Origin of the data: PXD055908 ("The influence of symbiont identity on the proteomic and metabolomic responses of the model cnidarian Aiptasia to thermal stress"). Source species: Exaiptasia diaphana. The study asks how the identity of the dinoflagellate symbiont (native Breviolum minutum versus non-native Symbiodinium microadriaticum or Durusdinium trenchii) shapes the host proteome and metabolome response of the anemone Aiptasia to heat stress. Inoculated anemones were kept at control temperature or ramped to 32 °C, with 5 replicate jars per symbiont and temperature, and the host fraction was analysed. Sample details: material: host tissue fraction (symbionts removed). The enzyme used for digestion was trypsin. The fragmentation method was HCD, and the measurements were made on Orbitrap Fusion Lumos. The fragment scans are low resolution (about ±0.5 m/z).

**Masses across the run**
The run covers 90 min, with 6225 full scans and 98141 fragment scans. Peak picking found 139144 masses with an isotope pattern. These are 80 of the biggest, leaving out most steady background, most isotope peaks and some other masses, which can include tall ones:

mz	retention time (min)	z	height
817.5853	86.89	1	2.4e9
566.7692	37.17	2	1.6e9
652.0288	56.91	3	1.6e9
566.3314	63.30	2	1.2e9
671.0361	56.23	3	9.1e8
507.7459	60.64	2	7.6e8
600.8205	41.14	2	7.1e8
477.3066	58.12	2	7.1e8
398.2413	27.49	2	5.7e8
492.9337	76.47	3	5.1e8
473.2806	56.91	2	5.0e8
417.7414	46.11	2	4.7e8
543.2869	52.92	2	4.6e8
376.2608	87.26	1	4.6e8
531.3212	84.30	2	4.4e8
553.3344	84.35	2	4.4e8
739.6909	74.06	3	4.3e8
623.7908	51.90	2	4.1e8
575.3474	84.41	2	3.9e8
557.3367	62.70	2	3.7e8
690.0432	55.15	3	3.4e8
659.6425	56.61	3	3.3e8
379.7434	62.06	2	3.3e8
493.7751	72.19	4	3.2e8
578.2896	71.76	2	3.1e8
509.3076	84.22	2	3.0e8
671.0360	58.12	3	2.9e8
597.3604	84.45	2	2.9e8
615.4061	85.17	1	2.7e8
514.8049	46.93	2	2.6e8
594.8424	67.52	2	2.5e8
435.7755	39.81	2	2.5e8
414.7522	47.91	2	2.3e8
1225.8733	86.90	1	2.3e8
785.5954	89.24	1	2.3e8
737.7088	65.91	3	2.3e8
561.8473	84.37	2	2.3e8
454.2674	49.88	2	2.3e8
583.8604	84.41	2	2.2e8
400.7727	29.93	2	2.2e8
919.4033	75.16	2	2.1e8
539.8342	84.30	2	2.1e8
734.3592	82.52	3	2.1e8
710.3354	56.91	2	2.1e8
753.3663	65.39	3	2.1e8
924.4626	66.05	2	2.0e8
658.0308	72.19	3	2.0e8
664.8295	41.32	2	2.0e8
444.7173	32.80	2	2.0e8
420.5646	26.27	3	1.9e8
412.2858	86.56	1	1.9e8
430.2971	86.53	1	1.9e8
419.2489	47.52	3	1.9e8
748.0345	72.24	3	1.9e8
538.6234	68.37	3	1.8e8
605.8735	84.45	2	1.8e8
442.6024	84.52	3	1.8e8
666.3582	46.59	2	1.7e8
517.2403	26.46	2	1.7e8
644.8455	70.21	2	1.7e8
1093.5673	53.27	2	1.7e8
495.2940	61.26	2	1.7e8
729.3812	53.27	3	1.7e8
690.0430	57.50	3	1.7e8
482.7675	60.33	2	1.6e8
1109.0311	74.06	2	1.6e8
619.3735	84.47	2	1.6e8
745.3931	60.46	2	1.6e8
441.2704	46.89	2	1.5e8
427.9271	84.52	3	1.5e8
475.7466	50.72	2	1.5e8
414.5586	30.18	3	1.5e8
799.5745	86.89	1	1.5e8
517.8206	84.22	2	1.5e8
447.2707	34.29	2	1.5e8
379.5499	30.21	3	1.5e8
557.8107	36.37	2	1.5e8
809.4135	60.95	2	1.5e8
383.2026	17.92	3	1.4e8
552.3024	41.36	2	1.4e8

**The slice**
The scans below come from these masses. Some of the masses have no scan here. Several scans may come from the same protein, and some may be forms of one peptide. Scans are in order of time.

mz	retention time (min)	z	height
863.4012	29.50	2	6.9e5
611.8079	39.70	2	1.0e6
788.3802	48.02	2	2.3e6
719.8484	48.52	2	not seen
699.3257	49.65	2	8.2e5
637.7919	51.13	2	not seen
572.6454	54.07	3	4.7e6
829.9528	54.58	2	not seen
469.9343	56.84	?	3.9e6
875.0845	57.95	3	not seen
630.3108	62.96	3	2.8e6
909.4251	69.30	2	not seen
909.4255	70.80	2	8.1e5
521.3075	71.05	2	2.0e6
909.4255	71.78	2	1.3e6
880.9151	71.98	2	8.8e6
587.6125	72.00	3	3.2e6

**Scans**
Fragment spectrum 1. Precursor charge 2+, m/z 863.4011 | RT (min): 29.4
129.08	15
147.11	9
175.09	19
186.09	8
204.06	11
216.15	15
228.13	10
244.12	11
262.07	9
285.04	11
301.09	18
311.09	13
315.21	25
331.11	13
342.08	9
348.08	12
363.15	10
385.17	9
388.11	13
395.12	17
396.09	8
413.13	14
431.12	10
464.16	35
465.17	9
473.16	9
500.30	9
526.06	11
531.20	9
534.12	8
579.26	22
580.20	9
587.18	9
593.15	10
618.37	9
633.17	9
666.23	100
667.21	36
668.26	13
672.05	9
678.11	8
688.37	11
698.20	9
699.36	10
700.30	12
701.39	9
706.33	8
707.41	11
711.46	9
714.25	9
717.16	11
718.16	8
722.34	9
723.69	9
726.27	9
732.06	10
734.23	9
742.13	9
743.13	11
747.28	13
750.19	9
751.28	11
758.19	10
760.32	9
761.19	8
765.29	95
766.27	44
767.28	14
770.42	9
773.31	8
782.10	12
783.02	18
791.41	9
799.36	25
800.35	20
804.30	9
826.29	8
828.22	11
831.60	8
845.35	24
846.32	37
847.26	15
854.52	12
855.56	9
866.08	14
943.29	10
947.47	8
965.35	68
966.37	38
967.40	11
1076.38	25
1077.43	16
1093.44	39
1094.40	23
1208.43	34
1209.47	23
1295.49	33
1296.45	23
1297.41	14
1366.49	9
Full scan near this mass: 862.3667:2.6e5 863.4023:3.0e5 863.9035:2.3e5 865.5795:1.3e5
Peptide call: GSTGGASDQTVVSDTTSR
Estimated confidence: 99%
Protein: Uncharacterized protein (A0A913XQA7)
Matched peaks:
175.09	y1
262.07	y2
285.04	b4-H2O
342.08	b5-H2O
363.15	y3
413.13	b6-H2O
431.12	b6
464.16	y4
465.17	y4+i
579.26	y5
580.20	y5+i
633.17	b8
666.23	y6
667.21	y6+i
743.13	b9-H2O
747.28	y7-H2O
765.29	y7
766.27	y7+i
791.41	y16(2+)
846.32	y8-H2O
847.26	y8-H2O+i
854.52	precursor-H2O(2+)
943.29	b11-H2O
965.35	y9
966.37	y9+i
1093.44	y10
1094.40	y10+i
1208.43	y11
1209.47	y11+i
1295.49	y12
1296.45	y12+i
1366.49	y13

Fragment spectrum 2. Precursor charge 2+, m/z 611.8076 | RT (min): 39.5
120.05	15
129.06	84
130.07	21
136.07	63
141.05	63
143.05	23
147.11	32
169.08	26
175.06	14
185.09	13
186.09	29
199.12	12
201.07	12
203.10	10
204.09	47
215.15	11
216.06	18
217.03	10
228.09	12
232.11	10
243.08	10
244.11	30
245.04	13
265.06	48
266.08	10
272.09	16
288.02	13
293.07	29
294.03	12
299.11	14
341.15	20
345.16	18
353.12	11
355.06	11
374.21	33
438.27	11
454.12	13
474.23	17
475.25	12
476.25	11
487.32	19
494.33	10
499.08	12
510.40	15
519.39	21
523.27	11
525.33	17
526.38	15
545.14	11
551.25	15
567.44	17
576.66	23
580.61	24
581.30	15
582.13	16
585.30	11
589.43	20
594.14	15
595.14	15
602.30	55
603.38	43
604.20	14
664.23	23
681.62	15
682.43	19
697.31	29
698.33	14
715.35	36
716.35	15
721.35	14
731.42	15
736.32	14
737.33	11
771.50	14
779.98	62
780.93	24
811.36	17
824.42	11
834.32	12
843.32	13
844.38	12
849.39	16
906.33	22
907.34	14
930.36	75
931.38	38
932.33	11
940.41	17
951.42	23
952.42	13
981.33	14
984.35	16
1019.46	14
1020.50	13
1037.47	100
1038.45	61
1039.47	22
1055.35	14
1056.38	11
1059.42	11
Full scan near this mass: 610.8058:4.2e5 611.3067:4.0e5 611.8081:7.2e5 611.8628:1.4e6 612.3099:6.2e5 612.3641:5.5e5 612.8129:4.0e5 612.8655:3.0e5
Peptide call: YESQIQE(cam)LR
Estimated confidence: 60%
Protein: Uncharacterized protein (A0A913XQA7), if the peptide is right
Matched peaks:
175.06	y1
265.06	a2
288.02	y2
293.07	b2
474.23	y3
602.30	y4
715.35	y5
716.35	y5+i
843.32	y6
930.36	y7
931.38	y7+i
1059.42	y8

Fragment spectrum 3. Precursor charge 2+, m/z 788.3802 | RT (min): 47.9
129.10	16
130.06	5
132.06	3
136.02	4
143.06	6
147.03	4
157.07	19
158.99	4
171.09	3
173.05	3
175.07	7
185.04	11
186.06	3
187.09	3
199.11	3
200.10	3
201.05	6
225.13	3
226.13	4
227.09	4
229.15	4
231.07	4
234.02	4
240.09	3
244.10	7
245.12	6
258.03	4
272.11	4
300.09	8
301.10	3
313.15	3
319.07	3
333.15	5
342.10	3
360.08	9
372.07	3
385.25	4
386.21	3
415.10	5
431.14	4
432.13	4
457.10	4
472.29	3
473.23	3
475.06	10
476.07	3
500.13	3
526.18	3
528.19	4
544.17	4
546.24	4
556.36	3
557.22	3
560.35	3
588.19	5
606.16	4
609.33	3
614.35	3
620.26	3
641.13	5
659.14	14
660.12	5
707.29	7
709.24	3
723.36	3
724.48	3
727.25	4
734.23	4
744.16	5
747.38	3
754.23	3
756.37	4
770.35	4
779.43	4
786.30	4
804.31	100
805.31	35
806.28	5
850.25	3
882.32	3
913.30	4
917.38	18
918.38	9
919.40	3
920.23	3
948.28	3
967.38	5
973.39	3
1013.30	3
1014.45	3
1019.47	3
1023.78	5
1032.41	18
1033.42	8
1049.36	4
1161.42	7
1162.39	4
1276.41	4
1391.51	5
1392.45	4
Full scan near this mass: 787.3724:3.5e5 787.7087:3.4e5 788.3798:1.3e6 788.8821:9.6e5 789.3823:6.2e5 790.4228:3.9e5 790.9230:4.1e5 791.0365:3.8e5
Peptide call: AIDDEDLPSSTVSAR
Estimated confidence: 99%
Protein: Uncharacterized protein (A0A913YK70)
Matched peaks:
157.07	a2
175.07	y1
185.04	b2
272.11	a3
300.09	b3
333.15	y3
432.13	y4
526.18	b5-H2O
544.17	b5
620.26	y6
641.13	b6-H2O
659.14	b6
660.12	b6+i
707.29	y7
754.23	b7-H2O
786.30	y8-H2O
804.31	y8
805.31	y8+i
917.38	y9
918.38	y9+i
1032.41	y10
1033.42	y10+i
1161.42	y11
1162.39	y11+i
1276.41	y12
1391.51	y13
1392.45	y13+i

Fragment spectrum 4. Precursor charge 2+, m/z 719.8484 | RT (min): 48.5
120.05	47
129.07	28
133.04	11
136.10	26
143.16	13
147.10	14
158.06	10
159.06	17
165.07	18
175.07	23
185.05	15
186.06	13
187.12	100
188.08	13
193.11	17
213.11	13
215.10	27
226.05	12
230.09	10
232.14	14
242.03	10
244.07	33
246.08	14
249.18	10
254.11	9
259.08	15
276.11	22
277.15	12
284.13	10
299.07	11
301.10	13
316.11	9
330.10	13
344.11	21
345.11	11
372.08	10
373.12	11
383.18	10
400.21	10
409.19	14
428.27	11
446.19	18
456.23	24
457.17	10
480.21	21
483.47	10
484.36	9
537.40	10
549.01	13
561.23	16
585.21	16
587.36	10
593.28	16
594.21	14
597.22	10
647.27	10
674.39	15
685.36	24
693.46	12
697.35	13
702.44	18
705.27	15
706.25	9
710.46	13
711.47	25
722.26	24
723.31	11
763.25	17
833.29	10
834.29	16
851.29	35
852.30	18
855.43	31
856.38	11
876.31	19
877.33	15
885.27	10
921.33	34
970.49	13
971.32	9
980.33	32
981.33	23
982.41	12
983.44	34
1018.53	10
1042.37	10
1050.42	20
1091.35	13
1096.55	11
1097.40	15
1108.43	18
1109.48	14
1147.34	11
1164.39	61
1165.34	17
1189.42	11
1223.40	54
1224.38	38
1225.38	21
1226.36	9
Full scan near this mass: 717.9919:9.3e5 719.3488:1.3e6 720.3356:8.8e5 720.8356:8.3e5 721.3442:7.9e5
Peptide call: TIDQEEELAYAR as its M+1 isotope
Estimated confidence: 99%
Protein: Uncharacterized protein (A0A913YK70)
Matched peaks:
136.10	imm Y
175.07	y1
187.12	a2
215.10	b2
246.08	y2
330.10	b3
409.19	y3
480.21	y4
593.28	y5
705.27	y6-NH3
710.46	precursor-H2O(2+)
722.26	y6
723.31	y6+i
833.29	y7-H2O
834.29	y7-NH3
851.29	y7
852.30	y7+i
980.33	y8
981.33	y8+i
1091.35	y9-NH3
1108.43	y9
1109.48	y9+i
1223.40	y10
1224.38	y10+i

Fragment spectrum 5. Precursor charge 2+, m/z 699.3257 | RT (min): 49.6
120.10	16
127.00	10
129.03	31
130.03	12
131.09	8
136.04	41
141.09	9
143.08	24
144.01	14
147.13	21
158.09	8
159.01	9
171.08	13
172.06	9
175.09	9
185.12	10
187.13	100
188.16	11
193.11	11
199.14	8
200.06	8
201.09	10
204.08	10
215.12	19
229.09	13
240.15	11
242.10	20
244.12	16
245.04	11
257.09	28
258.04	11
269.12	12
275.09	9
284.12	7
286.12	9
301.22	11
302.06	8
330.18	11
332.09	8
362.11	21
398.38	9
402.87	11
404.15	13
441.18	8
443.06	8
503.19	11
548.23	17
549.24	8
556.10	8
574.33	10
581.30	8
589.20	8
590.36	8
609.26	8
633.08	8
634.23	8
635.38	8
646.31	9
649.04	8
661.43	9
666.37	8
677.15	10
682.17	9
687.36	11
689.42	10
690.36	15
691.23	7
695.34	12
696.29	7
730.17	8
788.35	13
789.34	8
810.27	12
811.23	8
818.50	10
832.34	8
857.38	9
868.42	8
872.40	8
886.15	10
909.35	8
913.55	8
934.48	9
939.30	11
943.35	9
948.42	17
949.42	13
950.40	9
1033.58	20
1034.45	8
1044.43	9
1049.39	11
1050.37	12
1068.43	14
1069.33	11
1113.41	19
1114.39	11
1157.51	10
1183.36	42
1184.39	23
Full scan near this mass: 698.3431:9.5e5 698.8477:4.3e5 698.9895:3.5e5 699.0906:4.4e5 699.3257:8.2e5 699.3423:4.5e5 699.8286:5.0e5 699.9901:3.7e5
Peptide call: TIDEEDFSVSAGK
Estimated confidence: 99%
Protein: Uncharacterized protein (A0A913YK70)
Matched peaks:
120.10	imm F
129.03	y1-H2O
147.13	y1
187.13	a2
204.08	y2
215.12	b2
257.09	y3-H2O
275.09	y3
330.18	b3
362.11	y4
441.18	b4-H2O
548.23	y6
549.24	y6+i
690.36	precursor-H2O(2+)
695.34	y7
810.27	y8
811.23	y8+i
832.34	b7-H2O
939.30	y9
1068.43	y10
1069.33	y10+i
1183.36	y11
1184.39	y11+i

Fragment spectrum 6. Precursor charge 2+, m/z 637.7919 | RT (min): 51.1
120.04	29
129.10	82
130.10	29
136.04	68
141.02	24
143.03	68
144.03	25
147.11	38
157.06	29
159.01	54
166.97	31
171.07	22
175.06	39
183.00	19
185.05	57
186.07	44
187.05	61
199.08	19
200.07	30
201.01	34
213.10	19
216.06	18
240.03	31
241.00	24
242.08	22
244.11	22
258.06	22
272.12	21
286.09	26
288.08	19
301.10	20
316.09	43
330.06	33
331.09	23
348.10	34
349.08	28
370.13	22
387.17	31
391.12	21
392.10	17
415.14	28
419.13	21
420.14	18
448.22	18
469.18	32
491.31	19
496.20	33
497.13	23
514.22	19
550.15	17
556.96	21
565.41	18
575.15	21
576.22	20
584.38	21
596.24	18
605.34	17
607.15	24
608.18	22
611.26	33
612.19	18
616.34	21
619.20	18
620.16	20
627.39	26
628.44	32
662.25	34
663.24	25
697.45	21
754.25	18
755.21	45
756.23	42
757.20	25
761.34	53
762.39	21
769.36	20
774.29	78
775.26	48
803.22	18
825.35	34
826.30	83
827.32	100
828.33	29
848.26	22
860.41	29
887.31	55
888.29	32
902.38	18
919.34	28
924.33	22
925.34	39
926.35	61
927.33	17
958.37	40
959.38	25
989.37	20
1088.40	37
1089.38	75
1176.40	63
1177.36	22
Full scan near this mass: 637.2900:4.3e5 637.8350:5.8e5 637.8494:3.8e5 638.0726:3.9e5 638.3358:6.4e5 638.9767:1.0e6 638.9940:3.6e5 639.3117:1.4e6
Peptide call: DAEALYDYSAR as its M+1 isotope
Estimated confidence: 99%
Protein: Uncharacterized protein (A0A913X7T8)
Matched peaks:
136.04	imm Y
157.06	y1-H2O
159.01	a2
175.06	y1
187.05	b2
288.08	a3
316.09	b3
387.17	b4
496.20	y4
611.26	y5
628.44	precursor-H2O(2+)
774.29	y6
775.26	y6+i
887.31	y7
888.29	y7+i
958.37	y8
959.38	y8+i

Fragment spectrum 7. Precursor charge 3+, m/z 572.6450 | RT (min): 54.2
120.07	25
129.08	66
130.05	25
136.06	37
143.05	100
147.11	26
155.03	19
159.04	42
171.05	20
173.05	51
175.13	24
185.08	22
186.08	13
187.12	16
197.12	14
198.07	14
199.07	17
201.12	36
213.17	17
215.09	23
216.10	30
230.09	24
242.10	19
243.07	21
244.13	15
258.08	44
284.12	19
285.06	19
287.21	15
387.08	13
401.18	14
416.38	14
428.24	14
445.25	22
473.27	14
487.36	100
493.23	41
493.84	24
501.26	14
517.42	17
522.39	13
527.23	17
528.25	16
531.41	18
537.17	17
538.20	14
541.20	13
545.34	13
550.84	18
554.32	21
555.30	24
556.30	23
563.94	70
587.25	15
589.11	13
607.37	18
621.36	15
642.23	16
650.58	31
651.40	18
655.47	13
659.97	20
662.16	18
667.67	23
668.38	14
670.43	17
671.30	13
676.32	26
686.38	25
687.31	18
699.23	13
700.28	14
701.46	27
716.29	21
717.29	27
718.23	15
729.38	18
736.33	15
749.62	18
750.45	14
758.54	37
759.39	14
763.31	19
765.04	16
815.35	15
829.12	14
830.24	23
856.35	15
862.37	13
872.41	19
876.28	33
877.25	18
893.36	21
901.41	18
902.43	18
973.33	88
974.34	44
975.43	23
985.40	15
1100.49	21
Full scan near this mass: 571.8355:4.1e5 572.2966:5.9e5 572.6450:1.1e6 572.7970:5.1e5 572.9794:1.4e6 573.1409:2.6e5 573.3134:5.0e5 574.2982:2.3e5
Peptide call: AENTSLDIE(cam)LQGLKK
Estimated confidence: 70%
Protein: Uncharacterized protein (A0A913XQA7), if the peptide is right
Matched peaks:
129.08	y1-H2O
147.11	y1
173.05	a2
201.12	b2
287.21	a3 or y5(2+)
445.25	y4
493.23	y8(2+)
550.84	y9(2+)
607.37	y10(2+)
650.58	y11(2+)
686.38	y6
701.46	y12(2+)
758.54	y13(2+)
872.41	y7
1100.49	y9

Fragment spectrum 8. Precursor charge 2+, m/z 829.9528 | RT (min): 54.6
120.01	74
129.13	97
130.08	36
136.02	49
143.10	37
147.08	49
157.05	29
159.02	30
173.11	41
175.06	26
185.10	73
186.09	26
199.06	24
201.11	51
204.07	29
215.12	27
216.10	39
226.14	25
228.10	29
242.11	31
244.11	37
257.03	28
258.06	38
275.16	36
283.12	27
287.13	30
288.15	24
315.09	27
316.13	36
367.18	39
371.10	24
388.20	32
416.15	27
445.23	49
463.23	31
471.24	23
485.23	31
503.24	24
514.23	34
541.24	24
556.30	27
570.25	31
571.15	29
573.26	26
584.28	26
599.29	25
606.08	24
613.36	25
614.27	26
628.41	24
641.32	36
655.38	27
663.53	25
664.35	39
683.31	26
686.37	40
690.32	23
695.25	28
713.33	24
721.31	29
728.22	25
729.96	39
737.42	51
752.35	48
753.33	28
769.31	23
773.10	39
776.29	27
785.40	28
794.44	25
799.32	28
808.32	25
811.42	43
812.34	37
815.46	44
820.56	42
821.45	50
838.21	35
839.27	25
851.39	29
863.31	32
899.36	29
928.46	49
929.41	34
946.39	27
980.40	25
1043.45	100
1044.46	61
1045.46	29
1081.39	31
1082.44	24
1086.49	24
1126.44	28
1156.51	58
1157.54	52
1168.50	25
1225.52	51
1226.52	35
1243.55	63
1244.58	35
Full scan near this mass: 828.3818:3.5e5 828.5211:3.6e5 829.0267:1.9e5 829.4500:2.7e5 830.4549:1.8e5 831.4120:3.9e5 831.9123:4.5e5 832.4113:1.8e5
Peptide call: AENTSLDIELQGLKK
Estimated confidence: 99%
Protein: Uncharacterized protein (A0A913XQA7)
Matched peaks:
147.08	y1
173.11	a2
201.11	b2
257.03	y2-H2O
275.16	y2
287.13	a3
315.09	b3
388.20	y3
416.15	b4
445.23	y4
503.24	b5
556.30	y5-NH3
573.26	y5
686.37	y6
713.33	b7-H2O
729.96	y13(2+)
794.44	y14(2+)
815.46	y7
928.46	y8
929.41	y8+i
1043.45	y9
1044.46	y9+i
1086.49	b10
1156.51	y10
1157.54	y10+i
1243.55	y11
1244.58	y11+i

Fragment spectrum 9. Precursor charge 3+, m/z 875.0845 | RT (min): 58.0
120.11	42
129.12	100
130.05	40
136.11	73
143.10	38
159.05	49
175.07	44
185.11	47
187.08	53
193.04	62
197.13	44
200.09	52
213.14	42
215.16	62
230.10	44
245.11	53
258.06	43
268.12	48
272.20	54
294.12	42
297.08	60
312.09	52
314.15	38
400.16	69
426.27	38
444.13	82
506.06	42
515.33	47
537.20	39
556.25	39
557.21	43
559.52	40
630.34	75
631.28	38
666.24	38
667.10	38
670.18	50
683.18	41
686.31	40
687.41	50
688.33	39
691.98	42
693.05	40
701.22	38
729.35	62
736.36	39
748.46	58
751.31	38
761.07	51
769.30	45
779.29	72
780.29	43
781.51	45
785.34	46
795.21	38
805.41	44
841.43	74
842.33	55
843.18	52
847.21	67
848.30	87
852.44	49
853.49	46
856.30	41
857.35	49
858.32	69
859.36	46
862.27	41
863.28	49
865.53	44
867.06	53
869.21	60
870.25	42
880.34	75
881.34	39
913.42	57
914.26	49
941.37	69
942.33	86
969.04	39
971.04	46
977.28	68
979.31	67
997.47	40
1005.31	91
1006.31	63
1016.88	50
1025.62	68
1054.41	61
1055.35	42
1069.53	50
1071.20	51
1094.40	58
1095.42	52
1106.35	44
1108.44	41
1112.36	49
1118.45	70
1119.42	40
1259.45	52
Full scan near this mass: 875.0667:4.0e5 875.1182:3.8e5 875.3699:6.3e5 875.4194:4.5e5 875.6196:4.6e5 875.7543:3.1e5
Peptide call: QANM(ox)INNETASTTLIM(ox)EVDDKPR
Estimated confidence: 99%
Protein: Uncharacterized protein (A0A913XQA7)
Matched peaks:
175.07	y1
200.09	b2
272.20	y2
314.15	b3
400.16	y3
515.33	y4
630.34	y5
631.28	y5+i
729.35	y6
761.07	y13(2+)
858.32	y7
859.36	y7+i
869.21	precursor-H2O(3+)
997.47	b18(2+)
1005.31	y8
1006.31	y8+i
1025.62	y18(2+)
1112.36	b20(2+)
1118.45	y9
1119.42	y9+i

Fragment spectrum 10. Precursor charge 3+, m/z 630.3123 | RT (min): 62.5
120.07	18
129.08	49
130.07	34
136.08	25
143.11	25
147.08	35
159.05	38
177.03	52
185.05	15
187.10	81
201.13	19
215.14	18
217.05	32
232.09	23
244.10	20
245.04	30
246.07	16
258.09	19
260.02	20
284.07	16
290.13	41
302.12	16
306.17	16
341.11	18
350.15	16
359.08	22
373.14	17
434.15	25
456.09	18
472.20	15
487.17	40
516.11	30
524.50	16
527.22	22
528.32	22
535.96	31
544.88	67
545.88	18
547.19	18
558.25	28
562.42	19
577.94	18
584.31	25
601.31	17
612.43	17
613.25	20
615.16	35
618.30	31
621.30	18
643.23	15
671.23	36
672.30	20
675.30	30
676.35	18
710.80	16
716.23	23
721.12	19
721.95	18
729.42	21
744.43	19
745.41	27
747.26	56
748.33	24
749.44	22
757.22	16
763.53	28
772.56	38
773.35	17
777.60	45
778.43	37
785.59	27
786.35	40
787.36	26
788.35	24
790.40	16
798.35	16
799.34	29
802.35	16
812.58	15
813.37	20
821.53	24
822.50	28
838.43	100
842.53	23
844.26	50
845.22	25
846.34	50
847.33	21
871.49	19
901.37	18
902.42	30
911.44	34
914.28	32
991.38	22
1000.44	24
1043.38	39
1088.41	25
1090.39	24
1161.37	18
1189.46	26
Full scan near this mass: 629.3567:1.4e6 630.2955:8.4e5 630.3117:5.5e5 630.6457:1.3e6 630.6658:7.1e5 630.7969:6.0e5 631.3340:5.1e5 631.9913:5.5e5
Peptide call: KENDALQDEVEALSAEK
Estimated confidence: 99%
Protein: Uncharacterized protein (A0A913XQA7)
Matched peaks:
129.08	y1-H2O
147.08	y1
244.10	b4(2+)
258.09	b2
434.15	y4
487.17	b4
547.19	y5
558.25	b5
618.30	y6
643.23	a6
671.23	b6
672.30	b6+i
747.26	y7
748.33	y7+i
799.34	b7
846.34	y8
847.33	y8+i
914.28	b8
1043.38	b9
1090.39	y10

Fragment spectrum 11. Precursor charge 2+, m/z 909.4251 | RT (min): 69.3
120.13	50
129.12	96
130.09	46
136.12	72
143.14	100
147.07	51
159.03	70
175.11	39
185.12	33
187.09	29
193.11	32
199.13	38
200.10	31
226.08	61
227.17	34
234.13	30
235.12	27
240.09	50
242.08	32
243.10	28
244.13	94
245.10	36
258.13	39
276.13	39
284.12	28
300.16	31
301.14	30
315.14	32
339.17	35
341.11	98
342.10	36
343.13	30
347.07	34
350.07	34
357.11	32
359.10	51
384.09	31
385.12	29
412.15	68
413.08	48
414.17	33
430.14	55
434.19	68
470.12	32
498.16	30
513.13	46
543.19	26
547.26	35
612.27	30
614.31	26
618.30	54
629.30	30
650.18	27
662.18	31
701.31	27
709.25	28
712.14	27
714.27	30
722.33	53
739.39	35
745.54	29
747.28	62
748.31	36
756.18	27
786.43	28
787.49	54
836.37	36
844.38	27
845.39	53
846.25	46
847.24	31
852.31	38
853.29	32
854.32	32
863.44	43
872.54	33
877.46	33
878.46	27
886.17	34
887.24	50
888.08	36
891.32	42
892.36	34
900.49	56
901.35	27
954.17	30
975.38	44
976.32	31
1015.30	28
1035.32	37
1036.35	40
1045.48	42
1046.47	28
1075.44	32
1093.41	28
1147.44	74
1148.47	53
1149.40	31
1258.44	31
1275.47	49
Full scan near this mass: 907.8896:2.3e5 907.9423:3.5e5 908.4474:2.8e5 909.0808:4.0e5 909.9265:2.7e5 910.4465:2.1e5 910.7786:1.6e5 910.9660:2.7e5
Peptide call: ENDALQD(cam)EVEALSAEK
Estimated confidence: 40%
Runners-up: ENDALQDE(cam)VEALSAEK, 30%
The site of the modification is ambiguous.
Protein: Uncharacterized protein (A0A913XQA7), if the peptide is right
Matched peaks, assuming the first:
147.07	y1
226.08	b2-H2O
244.13	b2
276.13	y2
341.11	b3-H2O
347.07	y3
359.10	b3
412.15	b4-H2O
430.14	b4
434.19	y4
543.19	b5
547.26	y5
618.30	y6
629.30	y11-H2O(2+)
747.28	y7
748.31	y7+i
900.49	precursor-H2O(2+)
975.38	y9
976.32	y9+i
1147.44	y10
1148.47	y10+i
1275.47	y11

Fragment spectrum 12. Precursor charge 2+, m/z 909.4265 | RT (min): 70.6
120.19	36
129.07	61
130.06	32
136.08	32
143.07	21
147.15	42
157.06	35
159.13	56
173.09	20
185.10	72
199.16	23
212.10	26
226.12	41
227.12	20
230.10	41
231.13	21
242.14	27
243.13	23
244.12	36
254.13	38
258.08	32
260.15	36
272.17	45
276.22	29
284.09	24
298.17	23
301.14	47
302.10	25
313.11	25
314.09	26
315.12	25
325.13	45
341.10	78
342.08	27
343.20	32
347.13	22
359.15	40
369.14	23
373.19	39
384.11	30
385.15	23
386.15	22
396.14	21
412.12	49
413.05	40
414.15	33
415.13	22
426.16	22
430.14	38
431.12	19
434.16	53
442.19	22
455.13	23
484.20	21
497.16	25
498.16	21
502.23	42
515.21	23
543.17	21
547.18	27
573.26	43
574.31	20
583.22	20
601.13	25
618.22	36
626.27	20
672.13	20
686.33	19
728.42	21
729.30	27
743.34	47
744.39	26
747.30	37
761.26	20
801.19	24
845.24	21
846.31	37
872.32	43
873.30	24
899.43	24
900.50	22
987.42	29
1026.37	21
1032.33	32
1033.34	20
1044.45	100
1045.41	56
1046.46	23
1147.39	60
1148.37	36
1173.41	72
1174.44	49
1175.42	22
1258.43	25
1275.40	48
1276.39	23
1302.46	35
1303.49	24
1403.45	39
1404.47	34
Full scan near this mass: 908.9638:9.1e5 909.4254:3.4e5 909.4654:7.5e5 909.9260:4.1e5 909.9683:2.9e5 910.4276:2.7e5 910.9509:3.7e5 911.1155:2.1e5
Compared with scan 10, this peptide measures about 71.08 Da lighter. The peaks in common include that scan's y1, y4, y5, y6, y7 and y8.
Peptide call: ENDALQDE(cam)VEALSAEK
Estimated confidence: 60%
Runners-up: ENDALQD(cam)EVEALSAEK, 15%
The site of the modification is ambiguous.
Protein: Uncharacterized protein (A0A913XQA7), if the peptide is right
Matched peaks, assuming the first:
129.07	y1-H2O
147.15	y1
226.12	b2-H2O
244.12	b2
276.22	y2
341.10	b3-H2O
347.13	y3
359.15	b3
412.12	b4-H2O
430.14	b4
434.16	y4
515.21	a5
543.17	b5
547.18	y5
618.22	y6
729.30	y7-H2O
747.30	y7
846.31	y8
1032.33	y9
1033.34	y9+i
1147.39	y10
1148.37	y10+i
1275.40	y11
1276.39	y11+i

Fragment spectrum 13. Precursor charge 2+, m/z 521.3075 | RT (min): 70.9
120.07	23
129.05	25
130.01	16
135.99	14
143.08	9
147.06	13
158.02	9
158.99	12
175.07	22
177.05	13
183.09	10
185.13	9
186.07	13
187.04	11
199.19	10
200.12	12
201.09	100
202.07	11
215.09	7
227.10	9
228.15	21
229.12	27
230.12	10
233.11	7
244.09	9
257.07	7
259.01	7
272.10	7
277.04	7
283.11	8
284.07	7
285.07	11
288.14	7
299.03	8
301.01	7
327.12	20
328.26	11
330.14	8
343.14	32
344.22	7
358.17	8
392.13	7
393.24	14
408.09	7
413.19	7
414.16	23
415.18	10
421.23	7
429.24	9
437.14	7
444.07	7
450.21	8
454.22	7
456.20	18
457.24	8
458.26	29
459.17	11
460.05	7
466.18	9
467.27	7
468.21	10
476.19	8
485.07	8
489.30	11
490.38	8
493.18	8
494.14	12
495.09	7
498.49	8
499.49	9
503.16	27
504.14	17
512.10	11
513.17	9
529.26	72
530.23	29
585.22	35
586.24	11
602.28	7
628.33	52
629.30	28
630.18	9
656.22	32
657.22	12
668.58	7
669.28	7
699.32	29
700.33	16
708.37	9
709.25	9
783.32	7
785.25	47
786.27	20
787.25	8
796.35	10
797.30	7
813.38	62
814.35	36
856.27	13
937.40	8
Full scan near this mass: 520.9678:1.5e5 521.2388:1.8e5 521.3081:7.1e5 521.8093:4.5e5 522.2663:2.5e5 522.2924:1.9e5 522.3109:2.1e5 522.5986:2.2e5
Peptide call: DINAVAGLLR
Estimated confidence: 99%
Protein: Uncharacterized protein (A0A913X7T8)
Matched peaks:
158.02	y1-NH3
175.07	y1
201.09	a2
229.12	b2
288.14	y2
343.14	b3
414.16	b4
458.26	y4
459.17	y4+i
529.26	y5
530.23	y5+i
628.33	y6
629.30	y6+i
699.32	y7
700.33	y7+i
813.38	y8
814.35	y8+i

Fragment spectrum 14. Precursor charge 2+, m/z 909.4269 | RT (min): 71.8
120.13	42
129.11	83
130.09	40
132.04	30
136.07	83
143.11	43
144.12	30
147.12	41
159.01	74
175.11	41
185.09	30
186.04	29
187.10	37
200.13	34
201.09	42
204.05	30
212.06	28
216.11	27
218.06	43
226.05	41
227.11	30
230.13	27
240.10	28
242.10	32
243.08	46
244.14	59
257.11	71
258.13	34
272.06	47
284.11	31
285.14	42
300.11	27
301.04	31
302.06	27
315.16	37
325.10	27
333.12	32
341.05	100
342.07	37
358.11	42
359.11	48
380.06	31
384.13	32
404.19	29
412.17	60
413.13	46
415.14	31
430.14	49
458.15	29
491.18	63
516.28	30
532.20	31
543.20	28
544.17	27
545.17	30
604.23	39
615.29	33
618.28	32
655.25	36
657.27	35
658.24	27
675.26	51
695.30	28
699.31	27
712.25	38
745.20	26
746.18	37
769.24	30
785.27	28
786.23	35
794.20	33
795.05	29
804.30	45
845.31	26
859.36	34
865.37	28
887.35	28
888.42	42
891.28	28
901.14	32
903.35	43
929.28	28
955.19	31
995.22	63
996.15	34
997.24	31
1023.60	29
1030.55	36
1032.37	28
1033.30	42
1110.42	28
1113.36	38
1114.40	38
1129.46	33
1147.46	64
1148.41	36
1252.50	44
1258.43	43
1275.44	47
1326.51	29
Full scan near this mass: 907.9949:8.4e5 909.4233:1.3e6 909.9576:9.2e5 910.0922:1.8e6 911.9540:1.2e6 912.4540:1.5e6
Peptide call: ENDALQDEVEALSAE(cam)K
Estimated confidence: 70%
Protein: Uncharacterized protein (A0A913XQA7), if the peptide is right
Matched peaks:
147.12	y1
216.11	a2
244.14	b2
333.12	y2
341.05	b3-H2O
359.11	b3
404.19	y3
430.14	b4
491.18	y4
543.20	b5
604.23	y5
675.26	y6
695.30	y12(2+)
769.24	b7-NH3
786.23	b7
804.30	y7
845.31	y15(2+)
903.35	y8
1032.37	y9
1147.46	y10
1148.41	y10+i
1275.44	y11

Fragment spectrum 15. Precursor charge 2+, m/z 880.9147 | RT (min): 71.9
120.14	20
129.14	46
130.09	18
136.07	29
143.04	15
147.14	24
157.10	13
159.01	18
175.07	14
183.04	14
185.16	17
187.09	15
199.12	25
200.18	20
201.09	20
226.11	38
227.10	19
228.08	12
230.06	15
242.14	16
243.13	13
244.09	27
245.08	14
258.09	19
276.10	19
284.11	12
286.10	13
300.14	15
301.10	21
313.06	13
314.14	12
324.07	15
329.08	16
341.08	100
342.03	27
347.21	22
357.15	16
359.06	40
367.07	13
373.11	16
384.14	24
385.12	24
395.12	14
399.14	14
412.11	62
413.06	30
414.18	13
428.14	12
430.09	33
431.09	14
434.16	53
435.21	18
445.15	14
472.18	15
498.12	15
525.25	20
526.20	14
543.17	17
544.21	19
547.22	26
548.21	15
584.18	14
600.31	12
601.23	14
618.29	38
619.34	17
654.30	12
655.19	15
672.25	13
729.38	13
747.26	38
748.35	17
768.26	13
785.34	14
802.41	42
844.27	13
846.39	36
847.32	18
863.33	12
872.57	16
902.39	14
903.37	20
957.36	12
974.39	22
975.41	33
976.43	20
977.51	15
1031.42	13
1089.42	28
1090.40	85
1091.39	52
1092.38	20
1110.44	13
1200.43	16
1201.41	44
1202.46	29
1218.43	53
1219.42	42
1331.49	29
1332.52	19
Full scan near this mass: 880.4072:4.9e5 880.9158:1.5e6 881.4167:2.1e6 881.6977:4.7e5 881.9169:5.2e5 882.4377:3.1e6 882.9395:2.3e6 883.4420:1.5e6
Compared with scan 10, this peptide measures about 128.10 Da lighter. Recurring here: scan 10's y1, y4, y5, y6, y7, y8 and y10. Moved by the same mass: scan 10's b4 to 359.06 (b3 here), b5 to 430.09 (b4 here), b6 to 543.17 (b5 here).
Peptide call: ENDALQDEVEALSAEK
Estimated confidence: 99%
Protein: Uncharacterized protein (A0A913XQA7)
Matched peaks:
147.14	y1
226.11	b2-H2O
244.09	b2
258.09	y2-H2O
276.10	y2
329.08	y3-H2O
341.08	b3-H2O
347.21	y3
359.06	b3
412.11	b4-H2O
430.09	b4
434.16	y4
435.21	y4+i
525.25	b5-H2O
543.17	b5
547.22	y5
600.31	y6-H2O
618.29	y6
619.34	y6+i
654.30	b6-NH3
747.26	y7
748.35	y7+i
768.26	b7-H2O
846.39	y8
847.32	y8+i
975.41	y9
976.43	y9+i
1090.40	y10
1091.39	y10+i
1218.43	y11
1219.42	y11+i
1331.49	y12
1332.52	y12+i

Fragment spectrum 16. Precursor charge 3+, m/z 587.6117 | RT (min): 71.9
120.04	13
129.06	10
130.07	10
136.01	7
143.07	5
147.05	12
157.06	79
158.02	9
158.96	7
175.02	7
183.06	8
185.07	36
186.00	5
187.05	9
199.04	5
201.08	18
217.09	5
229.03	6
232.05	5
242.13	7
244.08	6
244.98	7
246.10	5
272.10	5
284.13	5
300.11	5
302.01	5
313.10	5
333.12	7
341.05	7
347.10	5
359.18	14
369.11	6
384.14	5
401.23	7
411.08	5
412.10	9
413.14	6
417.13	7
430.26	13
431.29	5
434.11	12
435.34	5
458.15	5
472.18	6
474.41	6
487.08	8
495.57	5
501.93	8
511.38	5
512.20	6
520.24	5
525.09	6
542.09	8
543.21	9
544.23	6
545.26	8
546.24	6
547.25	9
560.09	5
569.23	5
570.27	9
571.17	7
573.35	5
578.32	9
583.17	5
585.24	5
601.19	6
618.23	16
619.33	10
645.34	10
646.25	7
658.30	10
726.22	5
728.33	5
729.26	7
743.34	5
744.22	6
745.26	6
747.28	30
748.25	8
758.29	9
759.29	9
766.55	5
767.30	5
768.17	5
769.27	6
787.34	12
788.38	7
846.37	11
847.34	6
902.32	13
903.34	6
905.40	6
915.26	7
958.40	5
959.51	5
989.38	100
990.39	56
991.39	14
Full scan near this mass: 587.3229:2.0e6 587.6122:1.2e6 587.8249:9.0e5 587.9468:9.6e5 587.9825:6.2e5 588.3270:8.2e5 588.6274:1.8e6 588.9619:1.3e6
The same neutral mass as scan 15, at another charge and at about the same time. Recurring here: scan 15's b5, y1, y3, y4, y5, y6, y7 and y8.
Peptide call: ENDALQDEVEALSAEK
Estimated confidence: 99%
Protein: Uncharacterized protein (A0A913XQA7)
Matched peaks:
129.06	y1-H2O
147.05	y1
244.08	b2
341.05	b3-H2O
347.10	y3
359.18	b3
412.10	b4-H2O
417.13	y4-NH3
434.11	y4
543.21	b5
547.25	y5
618.23	y6
729.26	y7-H2O
747.28	y7
748.25	y7+i
758.29	a7
759.29	y14(2+)
769.27	b7-NH3
846.37	y8
847.34	y8+i
915.26	b8

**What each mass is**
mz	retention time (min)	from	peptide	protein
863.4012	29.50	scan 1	GSTGGASDQTVVSDTTSR	Uncharacterized protein (A0A913XQA7)
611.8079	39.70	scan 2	YESQIQE(cam)LR (uncertain)	Uncharacterized protein (A0A913XQA7), if the peptide is right
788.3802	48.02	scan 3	AIDDEDLPSSTVSAR	Uncharacterized protein (A0A913YK70)
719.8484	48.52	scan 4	TIDQEEELAYAR as its M+1 isotope	Uncharacterized protein (A0A913YK70)
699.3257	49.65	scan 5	TIDEEDFSVSAGK	Uncharacterized protein (A0A913YK70)
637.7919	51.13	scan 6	DAEALYDYSAR as its M+1 isotope	Uncharacterized protein (A0A913X7T8)
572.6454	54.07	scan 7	AENTSLDIE(cam)LQGLKK (uncertain)	Uncharacterized protein (A0A913XQA7), if the peptide is right
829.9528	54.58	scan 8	AENTSLDIELQGLKK	Uncharacterized protein (A0A913XQA7)
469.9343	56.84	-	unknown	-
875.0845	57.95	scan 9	QANM(ox)INNETASTTLIM(ox)EVDDKPR	Uncharacterized protein (A0A913XQA7)
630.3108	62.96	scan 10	KENDALQDEVEALSAEK	Uncharacterized protein (A0A913XQA7)
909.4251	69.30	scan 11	ENDALQD(cam)EVEALSAEK (only a guess)	Uncharacterized protein (A0A913XQA7), if the peptide is right
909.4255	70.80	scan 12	ENDALQDE(cam)VEALSAEK (uncertain)	Uncharacterized protein (A0A913XQA7), if the peptide is right
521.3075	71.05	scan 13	DINAVAGLLR	Uncharacterized protein (A0A913X7T8)
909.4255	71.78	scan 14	ENDALQDEVEALSAE(cam)K (uncertain)	Uncharacterized protein (A0A913XQA7), if the peptide is right
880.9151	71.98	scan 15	ENDALQDEVEALSAEK	Uncharacterized protein (A0A913XQA7)
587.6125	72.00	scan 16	ENDALQDEVEALSAEK	Uncharacterized protein (A0A913XQA7)

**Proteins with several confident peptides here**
- Scans 1, 8, 9, 10, 15 and 16: 5 peptides of Uncharacterized protein (A0A913XQA7). These scans cover residues 2532-2546, 2560-2576, 2629-2651 and 2679-2696 of its 2799 residues. Scans 2, 7, 11, 12 and 14 may belong here too.
- Scans 3, 4 and 5: 3 peptides of Uncharacterized protein (A0A913YK70). These scans cover residues 492-504, 556-570 and 652-663 of its 817 residues.
- Scans 6 and 13: 2 peptides of Uncharacterized protein (A0A913X7T8). These scans cover residues 177-186 and 327-337 of its 656 residues.